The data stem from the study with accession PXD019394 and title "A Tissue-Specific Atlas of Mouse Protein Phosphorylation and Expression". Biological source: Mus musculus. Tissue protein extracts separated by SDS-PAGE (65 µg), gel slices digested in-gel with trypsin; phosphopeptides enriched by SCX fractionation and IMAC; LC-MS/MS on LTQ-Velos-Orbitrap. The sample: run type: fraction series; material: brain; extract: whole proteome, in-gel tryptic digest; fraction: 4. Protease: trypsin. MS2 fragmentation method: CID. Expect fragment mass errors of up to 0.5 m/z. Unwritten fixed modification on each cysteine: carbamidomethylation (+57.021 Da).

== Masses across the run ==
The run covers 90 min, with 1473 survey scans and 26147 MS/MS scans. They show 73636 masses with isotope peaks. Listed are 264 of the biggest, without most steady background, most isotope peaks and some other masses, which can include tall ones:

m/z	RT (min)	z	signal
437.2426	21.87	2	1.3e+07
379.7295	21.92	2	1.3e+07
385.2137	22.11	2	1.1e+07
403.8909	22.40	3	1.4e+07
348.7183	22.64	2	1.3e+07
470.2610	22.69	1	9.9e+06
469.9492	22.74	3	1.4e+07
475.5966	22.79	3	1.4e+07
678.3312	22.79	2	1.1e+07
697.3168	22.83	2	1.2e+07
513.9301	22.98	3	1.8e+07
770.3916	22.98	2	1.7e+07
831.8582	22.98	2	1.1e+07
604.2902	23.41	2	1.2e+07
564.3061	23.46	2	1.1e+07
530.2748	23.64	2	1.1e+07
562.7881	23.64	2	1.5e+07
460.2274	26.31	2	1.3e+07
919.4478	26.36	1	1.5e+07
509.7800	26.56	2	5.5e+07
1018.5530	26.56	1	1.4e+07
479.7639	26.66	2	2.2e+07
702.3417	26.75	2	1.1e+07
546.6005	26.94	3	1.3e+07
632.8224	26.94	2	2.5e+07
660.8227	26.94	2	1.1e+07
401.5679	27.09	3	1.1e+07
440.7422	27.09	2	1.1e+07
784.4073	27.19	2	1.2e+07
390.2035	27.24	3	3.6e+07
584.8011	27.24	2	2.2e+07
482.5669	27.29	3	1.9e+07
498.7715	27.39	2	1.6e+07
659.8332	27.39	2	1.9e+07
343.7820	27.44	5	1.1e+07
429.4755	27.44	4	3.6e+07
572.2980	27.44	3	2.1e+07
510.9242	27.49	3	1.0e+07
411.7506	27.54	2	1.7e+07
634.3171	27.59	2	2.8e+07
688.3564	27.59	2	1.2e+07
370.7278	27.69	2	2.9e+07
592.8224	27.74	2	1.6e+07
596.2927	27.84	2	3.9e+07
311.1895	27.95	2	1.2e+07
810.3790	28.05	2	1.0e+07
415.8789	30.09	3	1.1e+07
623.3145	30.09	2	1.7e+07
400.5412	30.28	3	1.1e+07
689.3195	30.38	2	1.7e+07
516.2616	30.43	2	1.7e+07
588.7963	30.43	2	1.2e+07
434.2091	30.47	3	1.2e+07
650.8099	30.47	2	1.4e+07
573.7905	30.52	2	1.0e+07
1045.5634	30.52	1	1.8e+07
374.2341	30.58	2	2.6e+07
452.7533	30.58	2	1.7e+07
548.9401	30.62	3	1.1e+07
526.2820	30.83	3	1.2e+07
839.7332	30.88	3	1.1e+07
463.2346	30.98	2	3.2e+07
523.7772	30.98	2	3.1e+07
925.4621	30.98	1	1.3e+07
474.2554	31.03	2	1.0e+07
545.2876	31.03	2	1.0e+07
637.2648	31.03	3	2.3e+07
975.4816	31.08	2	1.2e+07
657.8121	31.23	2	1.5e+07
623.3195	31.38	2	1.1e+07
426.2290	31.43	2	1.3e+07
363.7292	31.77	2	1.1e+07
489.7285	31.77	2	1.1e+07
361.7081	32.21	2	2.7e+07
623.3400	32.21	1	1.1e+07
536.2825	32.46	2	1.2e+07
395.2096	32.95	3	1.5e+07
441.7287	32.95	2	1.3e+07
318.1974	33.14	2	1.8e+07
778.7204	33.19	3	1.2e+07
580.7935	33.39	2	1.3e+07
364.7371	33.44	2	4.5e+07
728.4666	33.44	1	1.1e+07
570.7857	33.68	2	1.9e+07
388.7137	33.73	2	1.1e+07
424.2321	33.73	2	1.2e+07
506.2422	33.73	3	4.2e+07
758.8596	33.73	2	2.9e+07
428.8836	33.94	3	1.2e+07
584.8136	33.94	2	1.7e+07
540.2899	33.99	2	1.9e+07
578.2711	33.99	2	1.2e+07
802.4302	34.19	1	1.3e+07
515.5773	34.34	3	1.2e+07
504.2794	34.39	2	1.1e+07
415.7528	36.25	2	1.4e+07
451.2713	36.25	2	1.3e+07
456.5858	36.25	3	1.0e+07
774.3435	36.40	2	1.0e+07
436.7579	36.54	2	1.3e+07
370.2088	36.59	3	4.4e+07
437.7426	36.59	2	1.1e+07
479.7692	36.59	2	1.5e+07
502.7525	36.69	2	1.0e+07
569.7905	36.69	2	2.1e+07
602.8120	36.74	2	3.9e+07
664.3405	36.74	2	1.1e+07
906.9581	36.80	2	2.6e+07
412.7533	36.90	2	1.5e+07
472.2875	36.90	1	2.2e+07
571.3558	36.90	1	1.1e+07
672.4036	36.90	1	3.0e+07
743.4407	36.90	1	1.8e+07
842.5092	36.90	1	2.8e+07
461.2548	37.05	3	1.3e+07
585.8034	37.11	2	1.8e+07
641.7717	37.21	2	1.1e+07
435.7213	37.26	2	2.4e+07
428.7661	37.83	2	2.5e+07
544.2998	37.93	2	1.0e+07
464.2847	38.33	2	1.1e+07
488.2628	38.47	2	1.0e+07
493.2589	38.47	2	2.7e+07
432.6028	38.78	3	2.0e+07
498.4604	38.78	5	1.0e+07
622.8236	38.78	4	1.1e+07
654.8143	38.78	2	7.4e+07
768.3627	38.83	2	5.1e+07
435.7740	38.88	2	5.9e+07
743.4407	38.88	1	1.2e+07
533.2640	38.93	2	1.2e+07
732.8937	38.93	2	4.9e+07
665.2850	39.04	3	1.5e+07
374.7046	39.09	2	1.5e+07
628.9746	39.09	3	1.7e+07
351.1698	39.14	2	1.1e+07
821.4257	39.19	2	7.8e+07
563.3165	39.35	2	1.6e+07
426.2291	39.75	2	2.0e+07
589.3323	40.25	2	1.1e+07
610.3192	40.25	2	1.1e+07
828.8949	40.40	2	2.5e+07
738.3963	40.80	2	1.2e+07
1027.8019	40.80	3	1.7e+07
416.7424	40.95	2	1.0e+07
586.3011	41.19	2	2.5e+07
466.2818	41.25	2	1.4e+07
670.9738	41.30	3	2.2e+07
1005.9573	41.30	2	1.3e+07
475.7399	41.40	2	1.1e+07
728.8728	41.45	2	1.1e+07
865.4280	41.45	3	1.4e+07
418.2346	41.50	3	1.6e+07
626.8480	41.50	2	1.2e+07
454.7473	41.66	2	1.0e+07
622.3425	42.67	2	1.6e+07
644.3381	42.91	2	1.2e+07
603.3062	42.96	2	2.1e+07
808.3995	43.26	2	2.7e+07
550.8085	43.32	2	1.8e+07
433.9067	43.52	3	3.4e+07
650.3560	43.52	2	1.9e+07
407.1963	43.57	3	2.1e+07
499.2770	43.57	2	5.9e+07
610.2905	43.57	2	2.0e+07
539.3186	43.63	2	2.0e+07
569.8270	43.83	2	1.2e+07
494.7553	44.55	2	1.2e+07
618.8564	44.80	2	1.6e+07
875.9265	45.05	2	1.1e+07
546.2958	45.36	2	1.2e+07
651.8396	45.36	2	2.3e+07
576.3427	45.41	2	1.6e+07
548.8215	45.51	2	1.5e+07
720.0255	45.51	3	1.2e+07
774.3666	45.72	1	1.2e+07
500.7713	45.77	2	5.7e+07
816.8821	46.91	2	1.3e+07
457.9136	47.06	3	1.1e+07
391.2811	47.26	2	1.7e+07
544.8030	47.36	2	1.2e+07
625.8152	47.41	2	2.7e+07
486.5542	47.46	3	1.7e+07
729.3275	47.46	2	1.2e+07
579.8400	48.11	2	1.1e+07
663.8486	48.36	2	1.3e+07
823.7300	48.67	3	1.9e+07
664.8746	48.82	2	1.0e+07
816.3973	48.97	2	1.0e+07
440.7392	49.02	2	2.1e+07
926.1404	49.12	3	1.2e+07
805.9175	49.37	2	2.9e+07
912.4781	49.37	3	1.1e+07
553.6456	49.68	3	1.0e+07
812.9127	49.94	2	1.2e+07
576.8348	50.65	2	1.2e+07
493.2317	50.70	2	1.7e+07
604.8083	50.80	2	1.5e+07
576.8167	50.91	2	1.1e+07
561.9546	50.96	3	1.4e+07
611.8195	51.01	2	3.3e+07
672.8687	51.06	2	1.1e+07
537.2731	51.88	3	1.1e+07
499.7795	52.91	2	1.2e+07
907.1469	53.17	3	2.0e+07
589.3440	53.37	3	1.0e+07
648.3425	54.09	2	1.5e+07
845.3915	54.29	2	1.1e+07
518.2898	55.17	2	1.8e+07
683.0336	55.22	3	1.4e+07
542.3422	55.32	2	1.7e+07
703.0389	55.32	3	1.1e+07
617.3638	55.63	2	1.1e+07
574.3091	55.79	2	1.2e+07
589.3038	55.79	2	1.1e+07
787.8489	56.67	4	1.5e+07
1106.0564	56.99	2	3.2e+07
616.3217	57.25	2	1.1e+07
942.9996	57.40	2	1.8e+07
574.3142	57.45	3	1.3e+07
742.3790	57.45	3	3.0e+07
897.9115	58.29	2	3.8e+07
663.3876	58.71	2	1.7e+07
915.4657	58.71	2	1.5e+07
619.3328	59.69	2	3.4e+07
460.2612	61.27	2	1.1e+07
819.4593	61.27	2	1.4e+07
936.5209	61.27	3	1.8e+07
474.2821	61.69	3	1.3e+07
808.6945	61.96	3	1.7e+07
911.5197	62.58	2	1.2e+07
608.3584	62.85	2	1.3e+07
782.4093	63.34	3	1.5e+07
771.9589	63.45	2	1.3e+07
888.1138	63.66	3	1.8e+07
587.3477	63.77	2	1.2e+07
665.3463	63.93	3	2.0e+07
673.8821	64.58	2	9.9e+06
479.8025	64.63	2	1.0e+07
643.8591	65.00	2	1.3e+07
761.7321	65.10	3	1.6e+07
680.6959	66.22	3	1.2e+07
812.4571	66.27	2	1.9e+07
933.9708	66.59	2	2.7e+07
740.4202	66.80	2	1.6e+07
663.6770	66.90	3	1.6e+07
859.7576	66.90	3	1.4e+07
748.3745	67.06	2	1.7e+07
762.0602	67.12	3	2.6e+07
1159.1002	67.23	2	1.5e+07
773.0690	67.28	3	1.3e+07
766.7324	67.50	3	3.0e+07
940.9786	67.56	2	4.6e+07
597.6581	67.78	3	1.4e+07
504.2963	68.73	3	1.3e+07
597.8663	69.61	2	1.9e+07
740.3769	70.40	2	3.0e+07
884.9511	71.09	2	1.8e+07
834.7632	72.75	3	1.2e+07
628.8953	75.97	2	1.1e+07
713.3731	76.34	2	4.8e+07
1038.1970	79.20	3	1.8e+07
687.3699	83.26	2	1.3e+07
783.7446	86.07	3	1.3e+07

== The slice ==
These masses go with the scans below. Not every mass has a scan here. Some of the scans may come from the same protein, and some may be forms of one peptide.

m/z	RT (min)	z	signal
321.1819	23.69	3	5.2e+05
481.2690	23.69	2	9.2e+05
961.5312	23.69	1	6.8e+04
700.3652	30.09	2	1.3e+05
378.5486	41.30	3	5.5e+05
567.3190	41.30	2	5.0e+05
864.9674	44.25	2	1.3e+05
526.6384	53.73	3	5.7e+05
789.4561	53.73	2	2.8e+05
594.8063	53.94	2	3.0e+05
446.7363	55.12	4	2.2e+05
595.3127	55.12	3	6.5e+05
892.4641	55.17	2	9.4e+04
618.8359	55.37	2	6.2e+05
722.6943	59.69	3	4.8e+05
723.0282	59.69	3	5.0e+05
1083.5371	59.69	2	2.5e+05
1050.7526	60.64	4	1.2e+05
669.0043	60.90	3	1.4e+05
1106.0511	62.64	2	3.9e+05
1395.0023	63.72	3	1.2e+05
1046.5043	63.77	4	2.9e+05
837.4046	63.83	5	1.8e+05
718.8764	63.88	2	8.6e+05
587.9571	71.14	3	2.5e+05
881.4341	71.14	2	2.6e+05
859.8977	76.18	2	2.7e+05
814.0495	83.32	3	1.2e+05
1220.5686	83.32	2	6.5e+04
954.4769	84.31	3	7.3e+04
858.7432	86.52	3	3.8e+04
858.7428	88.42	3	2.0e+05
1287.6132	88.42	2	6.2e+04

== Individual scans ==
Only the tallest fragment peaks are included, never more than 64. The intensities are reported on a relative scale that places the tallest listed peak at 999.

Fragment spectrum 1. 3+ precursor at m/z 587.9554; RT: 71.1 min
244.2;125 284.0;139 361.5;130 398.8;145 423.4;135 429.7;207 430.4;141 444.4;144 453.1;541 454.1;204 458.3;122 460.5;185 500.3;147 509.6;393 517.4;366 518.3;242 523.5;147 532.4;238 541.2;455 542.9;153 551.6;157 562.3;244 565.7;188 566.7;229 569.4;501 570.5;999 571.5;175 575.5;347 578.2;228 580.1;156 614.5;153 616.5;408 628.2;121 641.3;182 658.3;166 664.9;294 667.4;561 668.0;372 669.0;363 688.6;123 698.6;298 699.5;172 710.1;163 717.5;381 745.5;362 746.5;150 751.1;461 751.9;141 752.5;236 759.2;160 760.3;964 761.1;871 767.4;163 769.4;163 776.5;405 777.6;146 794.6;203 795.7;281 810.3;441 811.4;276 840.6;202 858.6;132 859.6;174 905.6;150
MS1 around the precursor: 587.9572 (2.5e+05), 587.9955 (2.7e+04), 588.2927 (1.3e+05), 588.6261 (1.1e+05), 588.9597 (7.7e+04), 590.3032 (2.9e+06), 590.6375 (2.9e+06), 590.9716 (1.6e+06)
Best hit: AAWTSDIIQCVDNIR
Match confidence: almost certain, 99%
Source protein: Ras-specific guanine nucleotide-releasing factor 1 (Rasgrf1, P27671)
Matched peaks: y_7²⁺ (453.1), y_8²⁺ (509.6), y_4 (517.4), y_5 (616.5), y_12²⁺ (717.5), b_7 (745.5), b_7 isotope (746.5), y_6 (776.5), y_6 isotope (777.6), b_14²⁺ (794.6), y_13²⁺ (810.3), b_8 (858.6)

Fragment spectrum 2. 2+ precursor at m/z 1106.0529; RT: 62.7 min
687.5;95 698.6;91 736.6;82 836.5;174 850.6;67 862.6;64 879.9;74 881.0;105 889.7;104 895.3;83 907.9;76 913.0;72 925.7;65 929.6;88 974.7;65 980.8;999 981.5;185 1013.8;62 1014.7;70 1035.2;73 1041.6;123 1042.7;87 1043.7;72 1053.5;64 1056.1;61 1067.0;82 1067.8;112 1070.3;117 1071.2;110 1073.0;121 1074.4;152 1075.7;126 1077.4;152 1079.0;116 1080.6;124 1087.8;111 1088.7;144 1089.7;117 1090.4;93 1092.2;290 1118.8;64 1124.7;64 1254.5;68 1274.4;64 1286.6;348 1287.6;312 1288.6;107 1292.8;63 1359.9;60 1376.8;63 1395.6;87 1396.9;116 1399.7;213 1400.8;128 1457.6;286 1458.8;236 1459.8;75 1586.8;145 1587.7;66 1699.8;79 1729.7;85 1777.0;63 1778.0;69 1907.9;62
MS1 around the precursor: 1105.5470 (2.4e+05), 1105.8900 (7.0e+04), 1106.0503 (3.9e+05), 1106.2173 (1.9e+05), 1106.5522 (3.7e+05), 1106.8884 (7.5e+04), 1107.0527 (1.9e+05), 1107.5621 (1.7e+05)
Best hit: AINVLLEGNPDTHSWEMVGK isolated at M+1
Match confidence: about even, 50%
Alternative assignments: AIDVLLEGNPDTHSWEMVGK (less likely, 35%)
Source protein: Ubiquitin-associated protein 2-like (Ubap2l, Q80X50), if the peptide is right
Matched peaks (first sequence): b_7-NH3 (736.6), y_7 (836.5), y_15²⁺ (850.6), y_18²⁺ (1013.8), y_19²⁺ (1070.3), y_9 (1074.4), y_11 (1286.6), y_11 isotope (1287.6), y_13 (1457.6), y_13 isotope (1458.8), y_14 (1586.8), y_14 isotope (1587.7), y_15 (1699.8), b_16 (1777.0), b_16 isotope (1778.0), b_17 (1907.9)

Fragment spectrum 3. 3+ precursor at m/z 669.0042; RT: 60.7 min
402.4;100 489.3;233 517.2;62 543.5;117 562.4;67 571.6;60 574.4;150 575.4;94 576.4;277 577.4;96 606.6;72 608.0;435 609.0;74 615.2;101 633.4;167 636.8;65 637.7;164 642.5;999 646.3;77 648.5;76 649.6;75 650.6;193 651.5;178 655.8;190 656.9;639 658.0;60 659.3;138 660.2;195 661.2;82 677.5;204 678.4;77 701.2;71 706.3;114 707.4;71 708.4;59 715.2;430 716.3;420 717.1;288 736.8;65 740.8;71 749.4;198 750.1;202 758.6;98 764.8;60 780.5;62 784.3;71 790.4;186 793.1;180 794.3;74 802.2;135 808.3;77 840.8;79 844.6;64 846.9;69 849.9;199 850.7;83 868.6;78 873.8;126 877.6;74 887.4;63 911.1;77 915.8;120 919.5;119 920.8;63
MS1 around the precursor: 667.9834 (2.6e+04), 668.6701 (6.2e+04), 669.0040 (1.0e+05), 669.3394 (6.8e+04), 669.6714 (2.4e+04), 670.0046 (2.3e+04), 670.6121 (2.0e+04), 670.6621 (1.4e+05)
Best hit: CLHNYNAVLEITSSINR isolated at M+1
Match confidence: highly likely, 95%
Source protein: Ras-specific guanine nucleotide-releasing factor 1 (Rasgrf1, P27671)
Matched peaks: y_3 (402.4), y_4 (489.3), b_9²⁺ (543.5), y_5 (576.4), y_5 isotope (577.4), b_10²⁺ (608.0), y_12²⁺ or y_6-H2O (659.3), y_6 (677.5), y_6 isotope (678.4), b_12²⁺ (715.2), b_13²⁺ (758.6), y_7 (790.4), b_14-H2O²⁺ (793.1), b_14²⁺ (802.2), b_16²⁺ (915.8), y_8 (919.5)

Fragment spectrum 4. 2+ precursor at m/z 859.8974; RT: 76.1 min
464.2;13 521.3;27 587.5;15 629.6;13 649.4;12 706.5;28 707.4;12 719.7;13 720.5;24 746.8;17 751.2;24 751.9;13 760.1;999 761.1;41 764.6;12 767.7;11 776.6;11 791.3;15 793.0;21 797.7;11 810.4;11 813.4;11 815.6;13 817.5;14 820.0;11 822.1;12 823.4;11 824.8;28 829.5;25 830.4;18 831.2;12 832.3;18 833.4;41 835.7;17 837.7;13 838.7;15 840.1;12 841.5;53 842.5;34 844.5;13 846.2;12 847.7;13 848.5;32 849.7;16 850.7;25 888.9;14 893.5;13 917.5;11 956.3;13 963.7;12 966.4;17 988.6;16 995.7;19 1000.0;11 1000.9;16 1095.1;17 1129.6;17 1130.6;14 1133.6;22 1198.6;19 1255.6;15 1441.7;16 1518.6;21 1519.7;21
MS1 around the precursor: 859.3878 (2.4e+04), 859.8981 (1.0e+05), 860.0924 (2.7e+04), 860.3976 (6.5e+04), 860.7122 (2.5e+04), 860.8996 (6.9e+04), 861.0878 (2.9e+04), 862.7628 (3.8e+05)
Best hit: SIPYEEFFGQGWMK
Match confidence: almost certain, 99%
Source protein: Ras-specific guanine nucleotide-releasing factor 1 (Rasgrf1, P27671)
Matched peaks: y_4 (521.3), y_6 (706.5), y_6 isotope (707.4), y_12²⁺ (760.1), b_7-H2O (848.5), y_12 (1518.6), y_12 isotope (1519.7)

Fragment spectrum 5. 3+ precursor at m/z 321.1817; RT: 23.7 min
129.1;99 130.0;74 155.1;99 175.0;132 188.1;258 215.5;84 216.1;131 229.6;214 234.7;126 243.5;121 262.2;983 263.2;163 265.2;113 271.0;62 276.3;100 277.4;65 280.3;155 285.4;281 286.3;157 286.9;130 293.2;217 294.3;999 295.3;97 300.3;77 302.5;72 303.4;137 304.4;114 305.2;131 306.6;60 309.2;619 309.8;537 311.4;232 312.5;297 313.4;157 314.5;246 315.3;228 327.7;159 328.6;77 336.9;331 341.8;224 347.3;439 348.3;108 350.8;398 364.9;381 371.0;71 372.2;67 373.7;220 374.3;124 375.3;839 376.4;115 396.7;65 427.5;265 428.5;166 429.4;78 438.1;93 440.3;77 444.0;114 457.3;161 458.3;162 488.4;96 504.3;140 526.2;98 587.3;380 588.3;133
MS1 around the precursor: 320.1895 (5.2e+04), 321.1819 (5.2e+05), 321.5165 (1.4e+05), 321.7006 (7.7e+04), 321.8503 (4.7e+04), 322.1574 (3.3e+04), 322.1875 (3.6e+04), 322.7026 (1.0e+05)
Best hit: SKLEELSR
Match confidence: almost certain, 99%
Source protein: Ras-specific guanine nucleotide-releasing factor 1 (Rasgrf1, P27671) (or a close relative)
Matched peaks: y_1 (175.0), a_2 or y_3²⁺ (188.1), b_2 (216.1), b_4²⁺ (229.6), y_2 (262.2), b_5²⁺ (294.3), b_6²⁺ (350.8), y_6²⁺ (373.7), y_3 (375.3), y_3 isotope (376.4), y_7²⁺ (438.1), b_4-H2O (440.3), b_4 (458.3), y_4 (504.3), b_5 (587.3), b_5 isotope (588.3)

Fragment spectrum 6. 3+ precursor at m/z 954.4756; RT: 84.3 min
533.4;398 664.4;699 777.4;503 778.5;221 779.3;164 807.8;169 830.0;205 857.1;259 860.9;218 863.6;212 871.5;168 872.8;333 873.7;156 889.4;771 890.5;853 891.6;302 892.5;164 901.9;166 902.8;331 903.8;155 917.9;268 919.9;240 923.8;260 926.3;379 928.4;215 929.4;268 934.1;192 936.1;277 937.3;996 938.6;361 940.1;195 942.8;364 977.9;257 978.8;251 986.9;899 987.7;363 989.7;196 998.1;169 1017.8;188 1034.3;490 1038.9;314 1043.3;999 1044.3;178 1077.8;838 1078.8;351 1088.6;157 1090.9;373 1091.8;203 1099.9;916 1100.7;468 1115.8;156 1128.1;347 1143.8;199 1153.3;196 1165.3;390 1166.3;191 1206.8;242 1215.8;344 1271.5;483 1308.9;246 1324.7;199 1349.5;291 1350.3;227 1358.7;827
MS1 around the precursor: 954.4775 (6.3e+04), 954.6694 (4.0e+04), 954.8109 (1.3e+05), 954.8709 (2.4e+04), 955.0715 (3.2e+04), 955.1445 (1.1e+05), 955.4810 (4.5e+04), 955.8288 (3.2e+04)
Best hit: TLTLEETTEQHSMLEEVILMTEGVK
Match confidence: highly likely, 90%
Source protein: Ras-specific guanine nucleotide-releasing factor 1 (Rasgrf1, P27671)
Matched peaks: y_5 (533.4), y_6 (664.4), y_7 (777.4), y_7 isotope (778.5), b_14²⁺ (807.8), b_15-H2O²⁺ (863.6), b_8-H2O (871.5), b_15²⁺ (872.8), b_8 (889.4), y_8 (890.5), y_8 isotope (891.6), b_16²⁺ (937.3), y_17²⁺ or b_17²⁺ (986.9), y_9 (989.7), b_18²⁺ (1043.3), b_19²⁺ (1099.9), b_20²⁺ (1165.3), b_21-H2O²⁺ (1206.8), b_21²⁺ (1215.8), b_23²⁺ (1308.9)

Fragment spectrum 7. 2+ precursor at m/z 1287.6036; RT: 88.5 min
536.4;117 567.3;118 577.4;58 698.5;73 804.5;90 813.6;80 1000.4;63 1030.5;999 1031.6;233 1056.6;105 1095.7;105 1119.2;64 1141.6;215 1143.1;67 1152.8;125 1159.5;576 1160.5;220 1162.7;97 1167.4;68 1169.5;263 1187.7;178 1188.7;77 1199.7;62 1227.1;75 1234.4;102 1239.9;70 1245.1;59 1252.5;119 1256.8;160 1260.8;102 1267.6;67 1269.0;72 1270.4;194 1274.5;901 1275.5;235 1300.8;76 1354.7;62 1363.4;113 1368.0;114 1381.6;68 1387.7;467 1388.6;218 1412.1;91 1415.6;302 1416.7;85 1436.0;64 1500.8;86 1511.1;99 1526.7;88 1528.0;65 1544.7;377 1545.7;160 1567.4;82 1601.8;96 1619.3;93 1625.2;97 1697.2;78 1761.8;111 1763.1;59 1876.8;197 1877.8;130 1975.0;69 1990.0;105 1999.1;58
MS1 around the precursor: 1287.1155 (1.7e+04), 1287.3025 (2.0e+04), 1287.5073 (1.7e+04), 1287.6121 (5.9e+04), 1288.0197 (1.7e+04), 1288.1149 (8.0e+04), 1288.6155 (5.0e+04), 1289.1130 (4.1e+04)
Best hit: N[Deamidated]GVISLIDCTLLDEPENLDDEAK
Match confidence: highly likely, 85%
Alternative assignments: another sequence or form (less likely, 15%)
Source protein: Ras-specific guanine nucleotide-releasing factor 1 (Rasgrf1, P27671)
Matched peaks: b_6-H2O (567.3), y_5 (577.4), b_7 (698.5), y_7 (804.5), b_8 (813.6), y_9 (1030.5), y_9 isotope (1031.6), b_10-H2O (1056.6), y_19²⁺ (1095.7), y_10-H2O (1141.6), y_20-H2O²⁺ (1143.1), y_10 (1159.5), y_10 isotope (1160.5), b_11-H2O (1169.5), b_11 (1187.7), b_11 isotope (1188.7), y_11 (1274.5), y_11 isotope (1275.5), b_12 (1300.8), y_12 (1387.7), y_12 isotope (1388.6), b_13 (1415.6), b_13 isotope (1416.7), y_13 (1500.8), b_14-H2O (1526.7), b_14 (1544.7), b_14 isotope (1545.7), y_14 (1601.8), y_15 (1761.8), y_16 (1876.8), y_16 isotope (1877.8), y_17 (1990.0)

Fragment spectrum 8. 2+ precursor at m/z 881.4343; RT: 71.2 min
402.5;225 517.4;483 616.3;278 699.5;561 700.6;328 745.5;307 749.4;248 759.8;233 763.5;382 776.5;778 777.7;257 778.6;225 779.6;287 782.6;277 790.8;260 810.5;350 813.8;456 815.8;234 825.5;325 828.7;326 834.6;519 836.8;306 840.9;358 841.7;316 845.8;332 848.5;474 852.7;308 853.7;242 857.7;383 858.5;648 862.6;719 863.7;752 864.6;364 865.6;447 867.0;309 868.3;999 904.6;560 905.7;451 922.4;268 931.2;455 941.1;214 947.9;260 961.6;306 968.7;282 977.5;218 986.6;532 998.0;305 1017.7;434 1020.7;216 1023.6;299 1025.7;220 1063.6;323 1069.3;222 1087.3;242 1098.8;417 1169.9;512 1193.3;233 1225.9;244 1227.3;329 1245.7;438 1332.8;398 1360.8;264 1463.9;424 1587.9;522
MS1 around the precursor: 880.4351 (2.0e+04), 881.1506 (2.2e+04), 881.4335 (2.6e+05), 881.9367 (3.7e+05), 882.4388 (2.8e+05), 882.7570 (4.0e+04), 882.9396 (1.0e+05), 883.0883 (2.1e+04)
Same neutral mass as scan 1, in a different charge state and at about the same time. The peaks in common include scan 1's b_7, b_8, y_4, y_5, y_6 and y_13²⁺.
Best hit: AAWTSDIIQCVDNIR
Match confidence: almost certain, 99%
Source protein: Ras-specific guanine nucleotide-releasing factor 1 (Rasgrf1, P27671)
Matched peaks: y_3 (402.5), y_4 (517.4), y_5 (616.3), b_7 (745.5), y_6 (776.5), y_6 isotope (777.7), y_13²⁺ (810.5), b_8 (858.5), y_7 (904.6), b_9-H2O (968.7), b_9 (986.6), y_8 (1017.7), y_10 or b_11 (1245.7), y_11 (1332.8), b_12 (1360.8), b_14 (1587.9)

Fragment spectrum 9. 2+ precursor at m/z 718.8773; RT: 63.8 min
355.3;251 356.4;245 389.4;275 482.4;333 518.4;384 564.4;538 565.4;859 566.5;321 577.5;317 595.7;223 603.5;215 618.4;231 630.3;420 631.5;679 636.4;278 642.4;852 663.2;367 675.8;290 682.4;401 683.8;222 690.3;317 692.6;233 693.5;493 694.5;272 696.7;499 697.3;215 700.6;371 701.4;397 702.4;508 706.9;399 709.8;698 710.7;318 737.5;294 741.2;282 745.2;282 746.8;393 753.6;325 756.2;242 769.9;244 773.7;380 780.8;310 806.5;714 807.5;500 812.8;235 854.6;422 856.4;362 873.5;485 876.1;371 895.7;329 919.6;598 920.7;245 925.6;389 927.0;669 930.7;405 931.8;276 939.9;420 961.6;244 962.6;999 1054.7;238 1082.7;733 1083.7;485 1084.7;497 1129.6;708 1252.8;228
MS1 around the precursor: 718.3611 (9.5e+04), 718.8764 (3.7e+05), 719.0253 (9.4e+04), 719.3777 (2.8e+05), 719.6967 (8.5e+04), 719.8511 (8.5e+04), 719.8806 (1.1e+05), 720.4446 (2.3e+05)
Best hit: PSGLYLLEGSICK
Match confidence: almost certain, 99%
Source protein: Ras-specific guanine nucleotide-releasing factor 1 (Rasgrf1, P27671)
Matched peaks: b_4 (355.3), b_5 (518.4), y_5 (564.4), a_6 (603.5), b_6 (631.5), y_6 (693.5), y_6 isotope (694.5), p-H2O²⁺ (709.8), y_7 (806.5), b_8 (873.5), y_8 (919.6), y_8 isotope (920.7), b_9 (930.7), b_9 isotope (931.8), y_9 (1082.7), y_9 isotope (1083.7), y_11 (1252.8)

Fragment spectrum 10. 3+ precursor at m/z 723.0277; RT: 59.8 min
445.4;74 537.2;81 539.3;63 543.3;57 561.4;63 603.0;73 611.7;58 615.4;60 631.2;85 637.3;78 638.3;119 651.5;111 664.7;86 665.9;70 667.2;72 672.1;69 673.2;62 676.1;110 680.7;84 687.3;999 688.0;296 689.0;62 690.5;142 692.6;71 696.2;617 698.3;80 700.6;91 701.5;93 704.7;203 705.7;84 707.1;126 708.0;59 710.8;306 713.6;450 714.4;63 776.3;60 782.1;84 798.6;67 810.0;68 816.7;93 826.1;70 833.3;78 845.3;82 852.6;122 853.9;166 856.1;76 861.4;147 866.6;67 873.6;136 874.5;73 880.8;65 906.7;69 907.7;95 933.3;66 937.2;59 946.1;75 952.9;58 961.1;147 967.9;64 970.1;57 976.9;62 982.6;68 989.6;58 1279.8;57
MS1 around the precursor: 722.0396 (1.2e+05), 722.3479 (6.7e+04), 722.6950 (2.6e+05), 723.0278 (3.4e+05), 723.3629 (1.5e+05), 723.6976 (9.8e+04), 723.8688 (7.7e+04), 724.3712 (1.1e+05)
Best hit: STLSATSAFAIATAGANEGPSNK isolated at M+1
Match confidence: highly likely, 90%
Source protein: Ras-specific guanine nucleotide-releasing factor 1 (Rasgrf1, P27671)
Matched peaks: y_4 (445.4), y_13²⁺ (615.4), y_6 (631.2), b_15²⁺ (676.1), b_8-H2O (701.5), y_8 (816.7), b_18²⁺ (833.3), b_19-H2O²⁺ (852.6), y_18²⁺ (853.9), b_19²⁺ (861.4), b_9 (866.6), y_9 (873.6), y_9 isotope (874.5), y_20²⁺ (933.3), y_21²⁺ (989.6)

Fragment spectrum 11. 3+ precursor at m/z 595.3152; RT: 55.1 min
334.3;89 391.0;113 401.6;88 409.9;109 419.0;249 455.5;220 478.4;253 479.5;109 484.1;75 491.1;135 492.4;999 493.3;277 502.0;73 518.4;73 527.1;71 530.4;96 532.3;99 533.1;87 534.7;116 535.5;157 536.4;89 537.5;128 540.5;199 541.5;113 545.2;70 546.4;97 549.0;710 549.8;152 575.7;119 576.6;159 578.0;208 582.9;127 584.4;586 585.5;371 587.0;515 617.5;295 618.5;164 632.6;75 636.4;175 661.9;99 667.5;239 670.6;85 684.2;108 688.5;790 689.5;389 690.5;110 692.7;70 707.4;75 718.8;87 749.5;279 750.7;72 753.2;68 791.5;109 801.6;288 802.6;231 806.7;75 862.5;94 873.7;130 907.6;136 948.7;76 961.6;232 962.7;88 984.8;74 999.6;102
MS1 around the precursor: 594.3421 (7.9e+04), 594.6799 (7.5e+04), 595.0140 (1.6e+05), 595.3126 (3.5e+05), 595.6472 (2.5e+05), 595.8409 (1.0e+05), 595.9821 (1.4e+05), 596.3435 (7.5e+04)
Best hit: HFNHVSNFIASEIIR
Match confidence: almost certain, 99%
Source protein: Ras-specific guanine nucleotide-releasing factor 1 (Rasgrf1, P27671)
Matched peaks: y_7²⁺ or y_3 (401.6), b_8²⁺ (492.4), b_4-H2O (518.4), y_4 (530.4), b_9²⁺ (549.0), y_10²⁺ or b_10-H2O²⁺ (575.7), b_10²⁺ (584.4), y_5 (617.5), y_6 (688.5), y_6 isotope (689.5), b_12²⁺ (692.7), y_13²⁺ (750.7), y_7 (801.6), y_8 (948.7)

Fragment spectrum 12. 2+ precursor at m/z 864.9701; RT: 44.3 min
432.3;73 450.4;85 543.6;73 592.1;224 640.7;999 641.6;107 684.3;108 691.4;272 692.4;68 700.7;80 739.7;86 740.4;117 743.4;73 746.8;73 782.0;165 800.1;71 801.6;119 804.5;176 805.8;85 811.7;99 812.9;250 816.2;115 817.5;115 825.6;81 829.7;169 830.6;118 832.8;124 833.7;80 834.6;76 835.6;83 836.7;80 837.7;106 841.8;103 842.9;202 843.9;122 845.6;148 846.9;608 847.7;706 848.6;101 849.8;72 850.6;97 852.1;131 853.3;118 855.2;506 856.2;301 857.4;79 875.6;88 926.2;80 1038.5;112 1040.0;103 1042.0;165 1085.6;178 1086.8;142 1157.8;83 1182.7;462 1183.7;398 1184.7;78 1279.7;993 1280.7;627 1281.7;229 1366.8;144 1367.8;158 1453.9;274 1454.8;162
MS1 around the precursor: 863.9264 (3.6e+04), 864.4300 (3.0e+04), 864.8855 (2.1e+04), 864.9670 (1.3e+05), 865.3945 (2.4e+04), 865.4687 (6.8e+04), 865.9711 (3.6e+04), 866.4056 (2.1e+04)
Best hit: KFSSPPPLAIGTSSPSR
Match confidence: almost certain, 99%
Source protein: Ras-specific guanine nucleotide-releasing factor 1 (Rasgrf1, P27671)
Matched peaks: b_4-H2O (432.3), b_4 (450.4), y_11²⁺ (543.6), y_12²⁺ (592.1), y_13²⁺ (640.7), y_7 (691.4), y_7 isotope (692.4), y_8 (804.5), y_9 (875.6), b_10 (1038.5), y_11 (1085.6), y_11 isotope (1086.8), y_12 (1182.7), y_12 isotope (1183.7), y_13 (1279.7), y_13 isotope (1280.7), y_14 (1366.8), y_15 (1453.9), y_15 isotope (1454.8)

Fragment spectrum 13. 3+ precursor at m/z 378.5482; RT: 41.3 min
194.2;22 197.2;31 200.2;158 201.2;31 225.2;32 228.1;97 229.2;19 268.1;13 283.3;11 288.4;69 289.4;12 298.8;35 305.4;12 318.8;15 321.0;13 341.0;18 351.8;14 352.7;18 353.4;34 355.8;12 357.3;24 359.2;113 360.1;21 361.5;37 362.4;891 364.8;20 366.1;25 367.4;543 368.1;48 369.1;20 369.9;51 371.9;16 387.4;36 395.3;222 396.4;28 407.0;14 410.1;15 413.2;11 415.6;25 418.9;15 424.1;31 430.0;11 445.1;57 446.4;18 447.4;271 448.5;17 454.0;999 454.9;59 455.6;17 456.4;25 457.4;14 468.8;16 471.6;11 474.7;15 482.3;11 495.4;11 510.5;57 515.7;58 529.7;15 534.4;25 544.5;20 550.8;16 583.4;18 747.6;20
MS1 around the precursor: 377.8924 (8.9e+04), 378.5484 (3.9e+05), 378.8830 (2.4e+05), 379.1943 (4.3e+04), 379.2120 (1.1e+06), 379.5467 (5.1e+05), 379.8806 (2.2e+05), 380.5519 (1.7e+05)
Best hit: NIDKEFVIR
Match confidence: almost certain, 99%
Source protein: Ras-specific guanine nucleotide-releasing factor 1 (Rasgrf1, P27671)
Matched peaks: a_2 (200.2), b_2 (228.1), y_2 (288.4), y_3 (387.4), b_7²⁺ (424.1), y_7²⁺ (454.0), y_8²⁺ (510.5), y_4 (534.4), b_6 (747.6)

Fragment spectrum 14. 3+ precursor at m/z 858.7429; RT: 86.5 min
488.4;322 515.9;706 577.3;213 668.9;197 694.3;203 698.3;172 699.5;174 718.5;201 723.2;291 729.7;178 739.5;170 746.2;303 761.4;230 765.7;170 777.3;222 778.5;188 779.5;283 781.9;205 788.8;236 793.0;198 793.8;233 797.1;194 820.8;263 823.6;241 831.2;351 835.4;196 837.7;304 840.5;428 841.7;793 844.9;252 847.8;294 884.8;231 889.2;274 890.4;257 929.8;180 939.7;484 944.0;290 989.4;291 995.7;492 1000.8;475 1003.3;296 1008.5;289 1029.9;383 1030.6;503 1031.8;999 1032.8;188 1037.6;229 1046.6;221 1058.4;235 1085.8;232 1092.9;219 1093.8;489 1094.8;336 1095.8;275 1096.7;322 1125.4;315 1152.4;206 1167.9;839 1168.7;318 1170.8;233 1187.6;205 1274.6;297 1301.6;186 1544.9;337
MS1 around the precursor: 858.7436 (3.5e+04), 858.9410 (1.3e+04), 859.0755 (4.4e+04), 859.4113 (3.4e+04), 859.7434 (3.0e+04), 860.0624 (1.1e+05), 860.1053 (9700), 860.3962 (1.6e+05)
Same neutral mass as scan 7, at another charge, but 2 min earlier. Shared peaks include scan 7's b_7, b_11, b_14, y_5, y_9 and y_11.
Best hit: N[Deamidated]GVISLIDCTLLDEPENLDDEAK
Match confidence: more likely than not, 70%
Alternative assignments: another sequence or form (less likely, 30%)
Source protein: Ras-specific guanine nucleotide-releasing factor 1 (Rasgrf1, P27671), if the peptide is right
Matched peaks: y_9²⁺ (515.9), y_5 (577.3), y_12²⁺ (694.3), b_7 (698.3), b_13-H2O²⁺ (699.5), y_17²⁺ (995.7), y_9 (1030.6), a_10 (1046.6), y_20²⁺ (1152.4), b_11 (1187.6), y_11 (1274.6), b_14 (1544.9)

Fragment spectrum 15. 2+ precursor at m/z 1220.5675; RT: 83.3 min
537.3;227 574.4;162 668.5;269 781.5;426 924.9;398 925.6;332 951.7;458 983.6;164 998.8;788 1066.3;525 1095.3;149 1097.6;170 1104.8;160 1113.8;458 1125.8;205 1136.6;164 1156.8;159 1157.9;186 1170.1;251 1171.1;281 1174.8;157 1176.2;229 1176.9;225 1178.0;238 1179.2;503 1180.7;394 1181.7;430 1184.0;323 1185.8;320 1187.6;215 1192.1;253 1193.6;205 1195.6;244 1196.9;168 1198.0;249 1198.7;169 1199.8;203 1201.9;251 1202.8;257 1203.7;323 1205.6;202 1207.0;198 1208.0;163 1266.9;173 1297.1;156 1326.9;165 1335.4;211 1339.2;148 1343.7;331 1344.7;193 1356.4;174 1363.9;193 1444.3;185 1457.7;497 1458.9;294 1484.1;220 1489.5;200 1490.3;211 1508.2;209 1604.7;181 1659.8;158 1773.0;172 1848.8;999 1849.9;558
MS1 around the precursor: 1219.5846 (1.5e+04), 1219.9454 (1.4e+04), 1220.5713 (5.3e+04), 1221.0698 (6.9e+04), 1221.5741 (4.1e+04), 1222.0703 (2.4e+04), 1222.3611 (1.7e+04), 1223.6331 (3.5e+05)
Best hit: TITEFPFFNYNN[Deamidated]GILMTTCR
Match confidence: almost certain, 99%
Source protein: Ras-specific guanine nucleotide-releasing factor 1 (Rasgrf1, P27671)
Matched peaks: y_4 (537.3), b_5-H2O (574.4), y_5 (668.5), y_6 (781.5), y_15²⁺ (924.9), y_8 (951.7), b_8 (983.6), y_16²⁺ (998.8), y_9 (1066.3), b_9 (1097.6), y_18²⁺ (1113.8), y_19²⁺ (1170.1), y_10 (1180.7), y_11 (1343.7), y_11 isotope (1344.7), y_12 (1457.7), y_12 isotope (1458.9), y_13 (1604.7), b_14 (1659.8), b_15 (1773.0), y_15 (1848.8), y_15 isotope (1849.9)

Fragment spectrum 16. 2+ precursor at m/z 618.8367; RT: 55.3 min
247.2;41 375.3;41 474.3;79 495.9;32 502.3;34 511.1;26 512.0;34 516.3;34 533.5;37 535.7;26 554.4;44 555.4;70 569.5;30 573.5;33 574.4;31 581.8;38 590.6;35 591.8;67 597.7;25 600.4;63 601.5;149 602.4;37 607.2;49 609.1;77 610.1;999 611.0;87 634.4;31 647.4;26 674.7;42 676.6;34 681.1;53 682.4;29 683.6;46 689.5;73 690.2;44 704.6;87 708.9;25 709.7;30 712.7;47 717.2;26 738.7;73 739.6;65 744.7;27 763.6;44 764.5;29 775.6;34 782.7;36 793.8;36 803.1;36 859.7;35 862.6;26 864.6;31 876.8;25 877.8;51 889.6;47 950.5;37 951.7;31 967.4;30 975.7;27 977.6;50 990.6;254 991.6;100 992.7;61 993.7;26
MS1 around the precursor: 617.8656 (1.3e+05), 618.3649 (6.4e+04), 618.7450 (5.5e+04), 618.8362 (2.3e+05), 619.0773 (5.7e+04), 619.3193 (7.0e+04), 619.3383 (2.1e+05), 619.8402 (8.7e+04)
Best hit: VFTNAMVVLDK
Match confidence: almost certain, 99%
Source protein: Ras-specific guanine nucleotide-releasing factor 1 (Rasgrf1, P27671)
Matched peaks: b_2 (247.2), y_3 (375.3), y_4 (474.3), b_5-NH3 (516.3), y_5 (573.5), p-H2O²⁺ (610.1), b_6-NH3 (647.4), y_6 (704.6), y_7 (775.6), b_8 (862.6), y_8 (889.6), b_9 (975.7), y_9 (990.6), y_9 isotope (991.6)

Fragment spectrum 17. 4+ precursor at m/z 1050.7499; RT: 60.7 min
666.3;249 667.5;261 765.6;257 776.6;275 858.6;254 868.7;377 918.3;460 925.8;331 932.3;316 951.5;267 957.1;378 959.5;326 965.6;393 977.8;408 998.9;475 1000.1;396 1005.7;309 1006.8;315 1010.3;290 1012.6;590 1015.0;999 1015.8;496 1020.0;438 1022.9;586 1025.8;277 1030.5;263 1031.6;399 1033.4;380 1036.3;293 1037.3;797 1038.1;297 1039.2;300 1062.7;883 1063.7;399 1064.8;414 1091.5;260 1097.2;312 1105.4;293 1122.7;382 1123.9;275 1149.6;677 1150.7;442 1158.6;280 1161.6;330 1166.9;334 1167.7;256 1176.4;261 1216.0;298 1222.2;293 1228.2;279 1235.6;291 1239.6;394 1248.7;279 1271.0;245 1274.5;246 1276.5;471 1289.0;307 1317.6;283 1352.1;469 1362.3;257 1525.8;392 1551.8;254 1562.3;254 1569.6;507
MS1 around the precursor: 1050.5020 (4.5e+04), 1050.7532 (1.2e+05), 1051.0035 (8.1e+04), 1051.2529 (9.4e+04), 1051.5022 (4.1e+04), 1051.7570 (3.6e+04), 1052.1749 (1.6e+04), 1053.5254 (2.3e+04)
Best hit: TAQALAQLAAQHSQSGSTTTSSWDM[Oxidation]GSTTQSPSLVQYDLK isolated at M+1
Match confidence: less likely, 30%
Alternative assignments: TAQALAQLAAQ[Deamidated]HSQSGSTTTSSWDM[Oxidation]GSTTQSPSLVQYDLK (less likely, 20%); TAQALAQLAAQHSQ[Deamidated]SGSTTTSSWDM[Oxidation]GSTTQSPSLVQYDLK (less likely, 20%); TAQ[Deamidated]ALAQLAAQHSQSGSTTTSSWDM[Oxidation]GSTTQSPSLVQYDLK (less likely, 5%); another sequence or form (less likely, 25%)
Source protein: Ubiquitin-associated protein 2-like (Ubap2l, Q80X50), if the peptide is right
Matched peaks (first sequence): y_5 (666.3), y_6 (765.6), b_9 (868.7), y_8 (965.6), b_20²⁺ (977.8), y_9 (1062.7), y_9 isotope (1063.7), b_22²⁺ (1064.8), y_10 (1149.6), y_10 isotope (1150.7), b_25²⁺ (1289.0), b_30²⁺ (1525.8), b_31²⁺ (1569.6)

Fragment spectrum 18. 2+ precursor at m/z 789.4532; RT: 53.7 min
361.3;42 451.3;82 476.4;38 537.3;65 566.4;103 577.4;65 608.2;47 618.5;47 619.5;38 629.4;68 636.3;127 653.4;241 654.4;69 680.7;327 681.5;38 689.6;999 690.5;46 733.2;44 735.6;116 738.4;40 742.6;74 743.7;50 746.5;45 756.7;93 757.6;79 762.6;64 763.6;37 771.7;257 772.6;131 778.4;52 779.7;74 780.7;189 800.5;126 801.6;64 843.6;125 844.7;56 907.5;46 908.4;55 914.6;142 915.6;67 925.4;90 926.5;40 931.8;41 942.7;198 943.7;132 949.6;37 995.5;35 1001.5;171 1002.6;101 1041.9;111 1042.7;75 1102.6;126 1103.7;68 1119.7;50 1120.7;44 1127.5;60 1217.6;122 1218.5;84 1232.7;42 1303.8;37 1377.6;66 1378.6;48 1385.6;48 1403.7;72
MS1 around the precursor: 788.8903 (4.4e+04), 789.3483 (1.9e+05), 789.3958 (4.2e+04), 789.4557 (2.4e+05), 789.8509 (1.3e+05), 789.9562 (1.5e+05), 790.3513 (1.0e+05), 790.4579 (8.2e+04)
Best hit: LNDGHVVTLGLLAQK
Match confidence: almost certain, 99%
Source protein: Ras-specific guanine nucleotide-releasing factor 1 (Rasgrf1, P27671)
Matched peaks: b_5 (537.3), y_6 (629.4), b_6 (636.3), y_14²⁺ (733.2), b_7 (735.6), y_7 (742.6), p-H2O²⁺ (780.7), y_8 (843.6), y_8 isotope (844.7), y_9 (942.7), y_9 isotope (943.7), b_9 (949.6), y_10 (1041.9), y_10 isotope (1042.7), b_11-NH3 (1102.6), b_11-NH3 isotope (1103.7), b_11 (1119.7), b_11 isotope (1120.7), b_12 (1232.7), b_13 (1303.8)

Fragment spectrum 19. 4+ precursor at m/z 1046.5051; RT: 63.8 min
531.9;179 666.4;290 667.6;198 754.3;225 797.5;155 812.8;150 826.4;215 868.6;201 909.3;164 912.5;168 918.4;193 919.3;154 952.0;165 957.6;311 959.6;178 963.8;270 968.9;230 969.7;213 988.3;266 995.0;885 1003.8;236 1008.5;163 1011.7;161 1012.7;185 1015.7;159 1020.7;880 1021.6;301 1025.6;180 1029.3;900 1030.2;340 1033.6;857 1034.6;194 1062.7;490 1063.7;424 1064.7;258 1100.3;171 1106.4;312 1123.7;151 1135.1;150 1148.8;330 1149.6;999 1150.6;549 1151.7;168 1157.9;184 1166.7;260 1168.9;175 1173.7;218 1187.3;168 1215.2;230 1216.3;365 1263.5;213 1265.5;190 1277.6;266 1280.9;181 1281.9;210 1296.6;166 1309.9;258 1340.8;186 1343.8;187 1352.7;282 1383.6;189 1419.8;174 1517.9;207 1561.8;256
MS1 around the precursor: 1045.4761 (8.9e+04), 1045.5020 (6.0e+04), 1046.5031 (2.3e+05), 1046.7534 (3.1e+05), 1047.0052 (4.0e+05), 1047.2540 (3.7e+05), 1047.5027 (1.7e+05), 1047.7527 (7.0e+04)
Best hit: TAQALAQLAAQHSQSGSTTTSSWDMGSTTQSPSLVQYDLK
Match confidence: highly likely, 90%
Source protein: Ubiquitin-associated protein 2-like (Ubap2l, Q80X50)
Matched peaks: y_9²⁺ (531.9), y_5 (666.4), b_15²⁺ (754.3), b_8 (797.5), b_9 (868.6), b_21²⁺ (1020.7), y_9 (1062.7), b_23-H2O²⁺ (1148.8), y_10 (1149.6), y_10 isotope (1150.6), b_24²⁺ (1215.2), y_22²⁺ (1216.3), y_11 (1277.6), b_25²⁺ (1280.9), b_27-H2O²⁺ (1343.8), b_27²⁺ (1352.7), b_14 (1419.8), b_30²⁺ (1517.9)

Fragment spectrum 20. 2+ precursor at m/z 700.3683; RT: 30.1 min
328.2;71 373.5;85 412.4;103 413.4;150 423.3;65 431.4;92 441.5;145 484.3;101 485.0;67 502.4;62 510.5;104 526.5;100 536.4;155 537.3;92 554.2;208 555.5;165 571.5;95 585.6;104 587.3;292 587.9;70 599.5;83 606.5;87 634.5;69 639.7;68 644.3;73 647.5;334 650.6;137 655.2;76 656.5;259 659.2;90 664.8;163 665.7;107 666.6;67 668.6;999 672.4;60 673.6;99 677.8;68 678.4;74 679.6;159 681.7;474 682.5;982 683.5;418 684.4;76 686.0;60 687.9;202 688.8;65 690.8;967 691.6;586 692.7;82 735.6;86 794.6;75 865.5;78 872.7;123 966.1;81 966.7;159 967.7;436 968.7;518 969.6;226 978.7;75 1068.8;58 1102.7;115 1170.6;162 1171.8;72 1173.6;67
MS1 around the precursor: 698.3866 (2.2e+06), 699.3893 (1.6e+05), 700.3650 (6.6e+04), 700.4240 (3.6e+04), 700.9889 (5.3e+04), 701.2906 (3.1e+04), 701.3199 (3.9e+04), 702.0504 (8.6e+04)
Best hit: ILATEHEALM[Oxidation]QK
Match confidence: highly likely, 95%
Source protein: Ras-specific guanine nucleotide-releasing factor 1 (Rasgrf1, P27671)
Matched peaks: b_5-H2O (510.5), y_10²⁺ (587.3), y_5 (606.5), y_6 (735.6), b_7 (794.6), b_8 (865.5), b_9 (978.7), y_9 (1102.7), y_10 (1173.6)

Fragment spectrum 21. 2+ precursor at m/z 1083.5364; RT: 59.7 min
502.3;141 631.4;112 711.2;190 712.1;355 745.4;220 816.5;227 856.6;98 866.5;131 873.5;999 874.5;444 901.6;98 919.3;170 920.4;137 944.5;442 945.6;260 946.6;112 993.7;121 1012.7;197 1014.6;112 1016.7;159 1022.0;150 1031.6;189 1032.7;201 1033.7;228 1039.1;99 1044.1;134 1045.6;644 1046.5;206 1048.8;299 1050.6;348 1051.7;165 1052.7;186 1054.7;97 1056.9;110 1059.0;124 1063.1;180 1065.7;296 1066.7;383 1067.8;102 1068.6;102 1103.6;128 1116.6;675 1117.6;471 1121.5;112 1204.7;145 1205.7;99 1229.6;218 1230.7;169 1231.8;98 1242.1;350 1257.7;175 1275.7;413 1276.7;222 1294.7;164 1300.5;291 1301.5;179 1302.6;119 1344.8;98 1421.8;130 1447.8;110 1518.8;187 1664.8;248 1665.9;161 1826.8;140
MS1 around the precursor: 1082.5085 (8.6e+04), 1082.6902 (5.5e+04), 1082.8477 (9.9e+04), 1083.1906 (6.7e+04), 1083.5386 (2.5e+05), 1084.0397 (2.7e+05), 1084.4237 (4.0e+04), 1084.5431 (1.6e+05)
Best hit: STLSATSAFAIATAGANEGPSNK
Match confidence: almost certain, 99%
Source protein: Ras-specific guanine nucleotide-releasing factor 1 (Rasgrf1, P27671)
Matched peaks: y_5 (502.3), y_6 (631.4), y_7 (745.4), y_8 (816.5), b_9 (866.5), y_9 (873.5), y_9 isotope (874.5), y_10 (944.5), y_10 isotope (945.6), b_11-H2O (1032.7), y_11 (1045.6), y_11 isotope (1046.5), b_11 (1050.6), b_11 isotope (1051.7), b_12-H2O (1103.6), y_12 (1116.6), y_12 isotope (1117.6), b_12 (1121.5), b_13-H2O (1204.7), b_13-H2O isotope (1205.7), y_13 (1229.6), y_13 isotope (1230.7), b_14-H2O (1275.7), b_14-H2O isotope (1276.7), y_14 (1300.5), y_14 isotope (1301.5), b_16 (1421.8), y_15 (1447.8), y_16 (1518.8), b_18 (1664.8), b_18 isotope (1665.9)

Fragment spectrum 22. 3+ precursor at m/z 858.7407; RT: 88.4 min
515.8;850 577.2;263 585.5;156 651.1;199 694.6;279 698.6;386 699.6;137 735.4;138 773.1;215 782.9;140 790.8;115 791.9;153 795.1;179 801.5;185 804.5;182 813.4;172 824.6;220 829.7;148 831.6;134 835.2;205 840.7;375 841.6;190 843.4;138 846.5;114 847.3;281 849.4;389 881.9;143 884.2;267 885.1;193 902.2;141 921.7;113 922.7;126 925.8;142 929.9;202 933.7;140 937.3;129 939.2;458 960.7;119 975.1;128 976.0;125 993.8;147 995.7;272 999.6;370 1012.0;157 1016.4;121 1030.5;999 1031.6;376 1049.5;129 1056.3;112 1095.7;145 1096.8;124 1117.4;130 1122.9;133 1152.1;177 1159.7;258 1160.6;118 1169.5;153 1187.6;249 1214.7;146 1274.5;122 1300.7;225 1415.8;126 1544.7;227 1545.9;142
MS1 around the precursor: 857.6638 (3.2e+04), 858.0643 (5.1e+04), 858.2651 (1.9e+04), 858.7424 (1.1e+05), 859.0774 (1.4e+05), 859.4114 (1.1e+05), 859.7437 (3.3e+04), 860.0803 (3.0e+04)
Same neutral mass as scan 7, in a different charge state and at about the same time. Recurring here: that scan's b_13, b_14, y_5, y_7, y_9, y_10, y_11 and y_19²⁺.
Best hit: N[Deamidated]GVISLIDCTLLDEPENLDDEAK
Match confidence: highly likely, 95%
Source protein: Ras-specific guanine nucleotide-releasing factor 1 (Rasgrf1, P27671)
Matched peaks: y_9²⁺ (515.8), y_5 (577.2), b_6 or b_11-H2O²⁺ (585.5), b_12²⁺ (651.1), y_12²⁺ (694.6), b_7 (698.6), b_7 isotope (699.6), b_14²⁺ (773.1), y_14²⁺ (801.5), y_7 (804.5), b_8 (813.4), y_16²⁺ (939.2), y_17²⁺ (995.7), b_18²⁺ (999.6), y_9 (1030.5), y_9 isotope (1031.6), y_19²⁺ (1095.7), y_20²⁺ (1152.1), y_10 (1159.7), y_10 isotope (1160.6), b_11 (1187.6), b_22²⁺ (1214.7), y_11 (1274.5), b_12 (1300.7), b_13 (1415.8), b_14 (1544.7), b_14 isotope (1545.9)

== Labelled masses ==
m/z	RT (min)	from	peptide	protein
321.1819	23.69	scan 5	SKLEELSR	Rasgrf1 (or a close relative)
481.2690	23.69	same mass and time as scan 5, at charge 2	SKLEELSR	Rasgrf1 (or a close relative)
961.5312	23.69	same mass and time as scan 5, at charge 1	SKLEELSR	Rasgrf1 (or a close relative)
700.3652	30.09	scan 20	ILATEHEALM[Oxidation]QK	Rasgrf1
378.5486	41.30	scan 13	NIDKEFVIR	Rasgrf1
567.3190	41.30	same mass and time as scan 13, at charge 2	NIDKEFVIR	Rasgrf1
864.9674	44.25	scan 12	KFSSPPPLAIGTSSPSR	Rasgrf1
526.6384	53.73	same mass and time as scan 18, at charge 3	LNDGHVVTLGLLAQK	Rasgrf1
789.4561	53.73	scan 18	LNDGHVVTLGLLAQK	Rasgrf1
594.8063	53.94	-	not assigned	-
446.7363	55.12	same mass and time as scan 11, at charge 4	HFNHVSNFIASEIIR	Rasgrf1
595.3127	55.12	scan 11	HFNHVSNFIASEIIR	Rasgrf1
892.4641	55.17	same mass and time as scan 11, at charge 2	HFNHVSNFIASEIIR	Rasgrf1
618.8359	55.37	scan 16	VFTNAMVVLDK	Rasgrf1
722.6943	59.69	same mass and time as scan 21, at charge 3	STLSATSAFAIATAGANEGPSNK	Rasgrf1
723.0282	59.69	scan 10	STLSATSAFAIATAGANEGPSNK isolated at M+1	Rasgrf1
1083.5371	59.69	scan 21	STLSATSAFAIATAGANEGPSNK	Rasgrf1
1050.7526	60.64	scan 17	TAQALAQLAAQHSQSGSTTTSSWDM[Oxidation]GSTTQSPSLVQYDLK isolated at M+1 (only a guess)	Ubap2l, if the peptide is right
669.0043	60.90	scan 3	CLHNYNAVLEITSSINR isolated at M+1	Rasgrf1
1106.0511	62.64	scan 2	AINVLLEGNPDTHSWEMVGK isolated at M+1 (uncertain)	Ubap2l, if the peptide is right
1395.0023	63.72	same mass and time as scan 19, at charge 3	TAQALAQLAAQHSQSGSTTTSSWDMGSTTQSPSLVQYDLK	Ubap2l
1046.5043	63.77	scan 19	TAQALAQLAAQHSQSGSTTTSSWDMGSTTQSPSLVQYDLK	Ubap2l
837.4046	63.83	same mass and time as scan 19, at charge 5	TAQALAQLAAQHSQSGSTTTSSWDMGSTTQSPSLVQYDLK	Ubap2l
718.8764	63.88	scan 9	PSGLYLLEGSICK	Rasgrf1
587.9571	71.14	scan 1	AAWTSDIIQCVDNIR	Rasgrf1
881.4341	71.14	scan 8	AAWTSDIIQCVDNIR	Rasgrf1
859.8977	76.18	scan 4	SIPYEEFFGQGWMK	Rasgrf1
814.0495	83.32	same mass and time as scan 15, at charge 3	TITEFPFFNYNN[Deamidated]GILMTTCR	Rasgrf1
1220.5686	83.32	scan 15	TITEFPFFNYNN[Deamidated]GILMTTCR	Rasgrf1
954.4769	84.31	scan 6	TLTLEETTEQHSMLEEVILMTEGVK	Rasgrf1
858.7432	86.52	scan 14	N[Deamidated]GVISLIDCTLLDEPENLDDEAK (uncertain)	Rasgrf1, if the peptide is right
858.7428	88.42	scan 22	N[Deamidated]GVISLIDCTLLDEPENLDDEAK	Rasgrf1
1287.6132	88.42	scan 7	N[Deamidated]GVISLIDCTLLDEPENLDDEAK	Rasgrf1

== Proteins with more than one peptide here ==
- Scans 1, 3, 4, 5, 6, 7, 8, 9, 10, 11, 12, 13, 15, 16, 18, 20, 21 and 22: 15 peptides of Ras-specific guanine nucleotide-releasing factor 1 (Rasgrf1, P27671). These scans cover residues 7-21, 62-74, 132-143, 418-425, 519-541, 577-591, 671-681, 724-740, 860-879, 887-909, 928-936, 995-1019, 1045-1058, 1074-1088 and 1111-1127 of its 1262 residues. 1 of the peptides could also come from a close relative. Scan 14 may belong here too.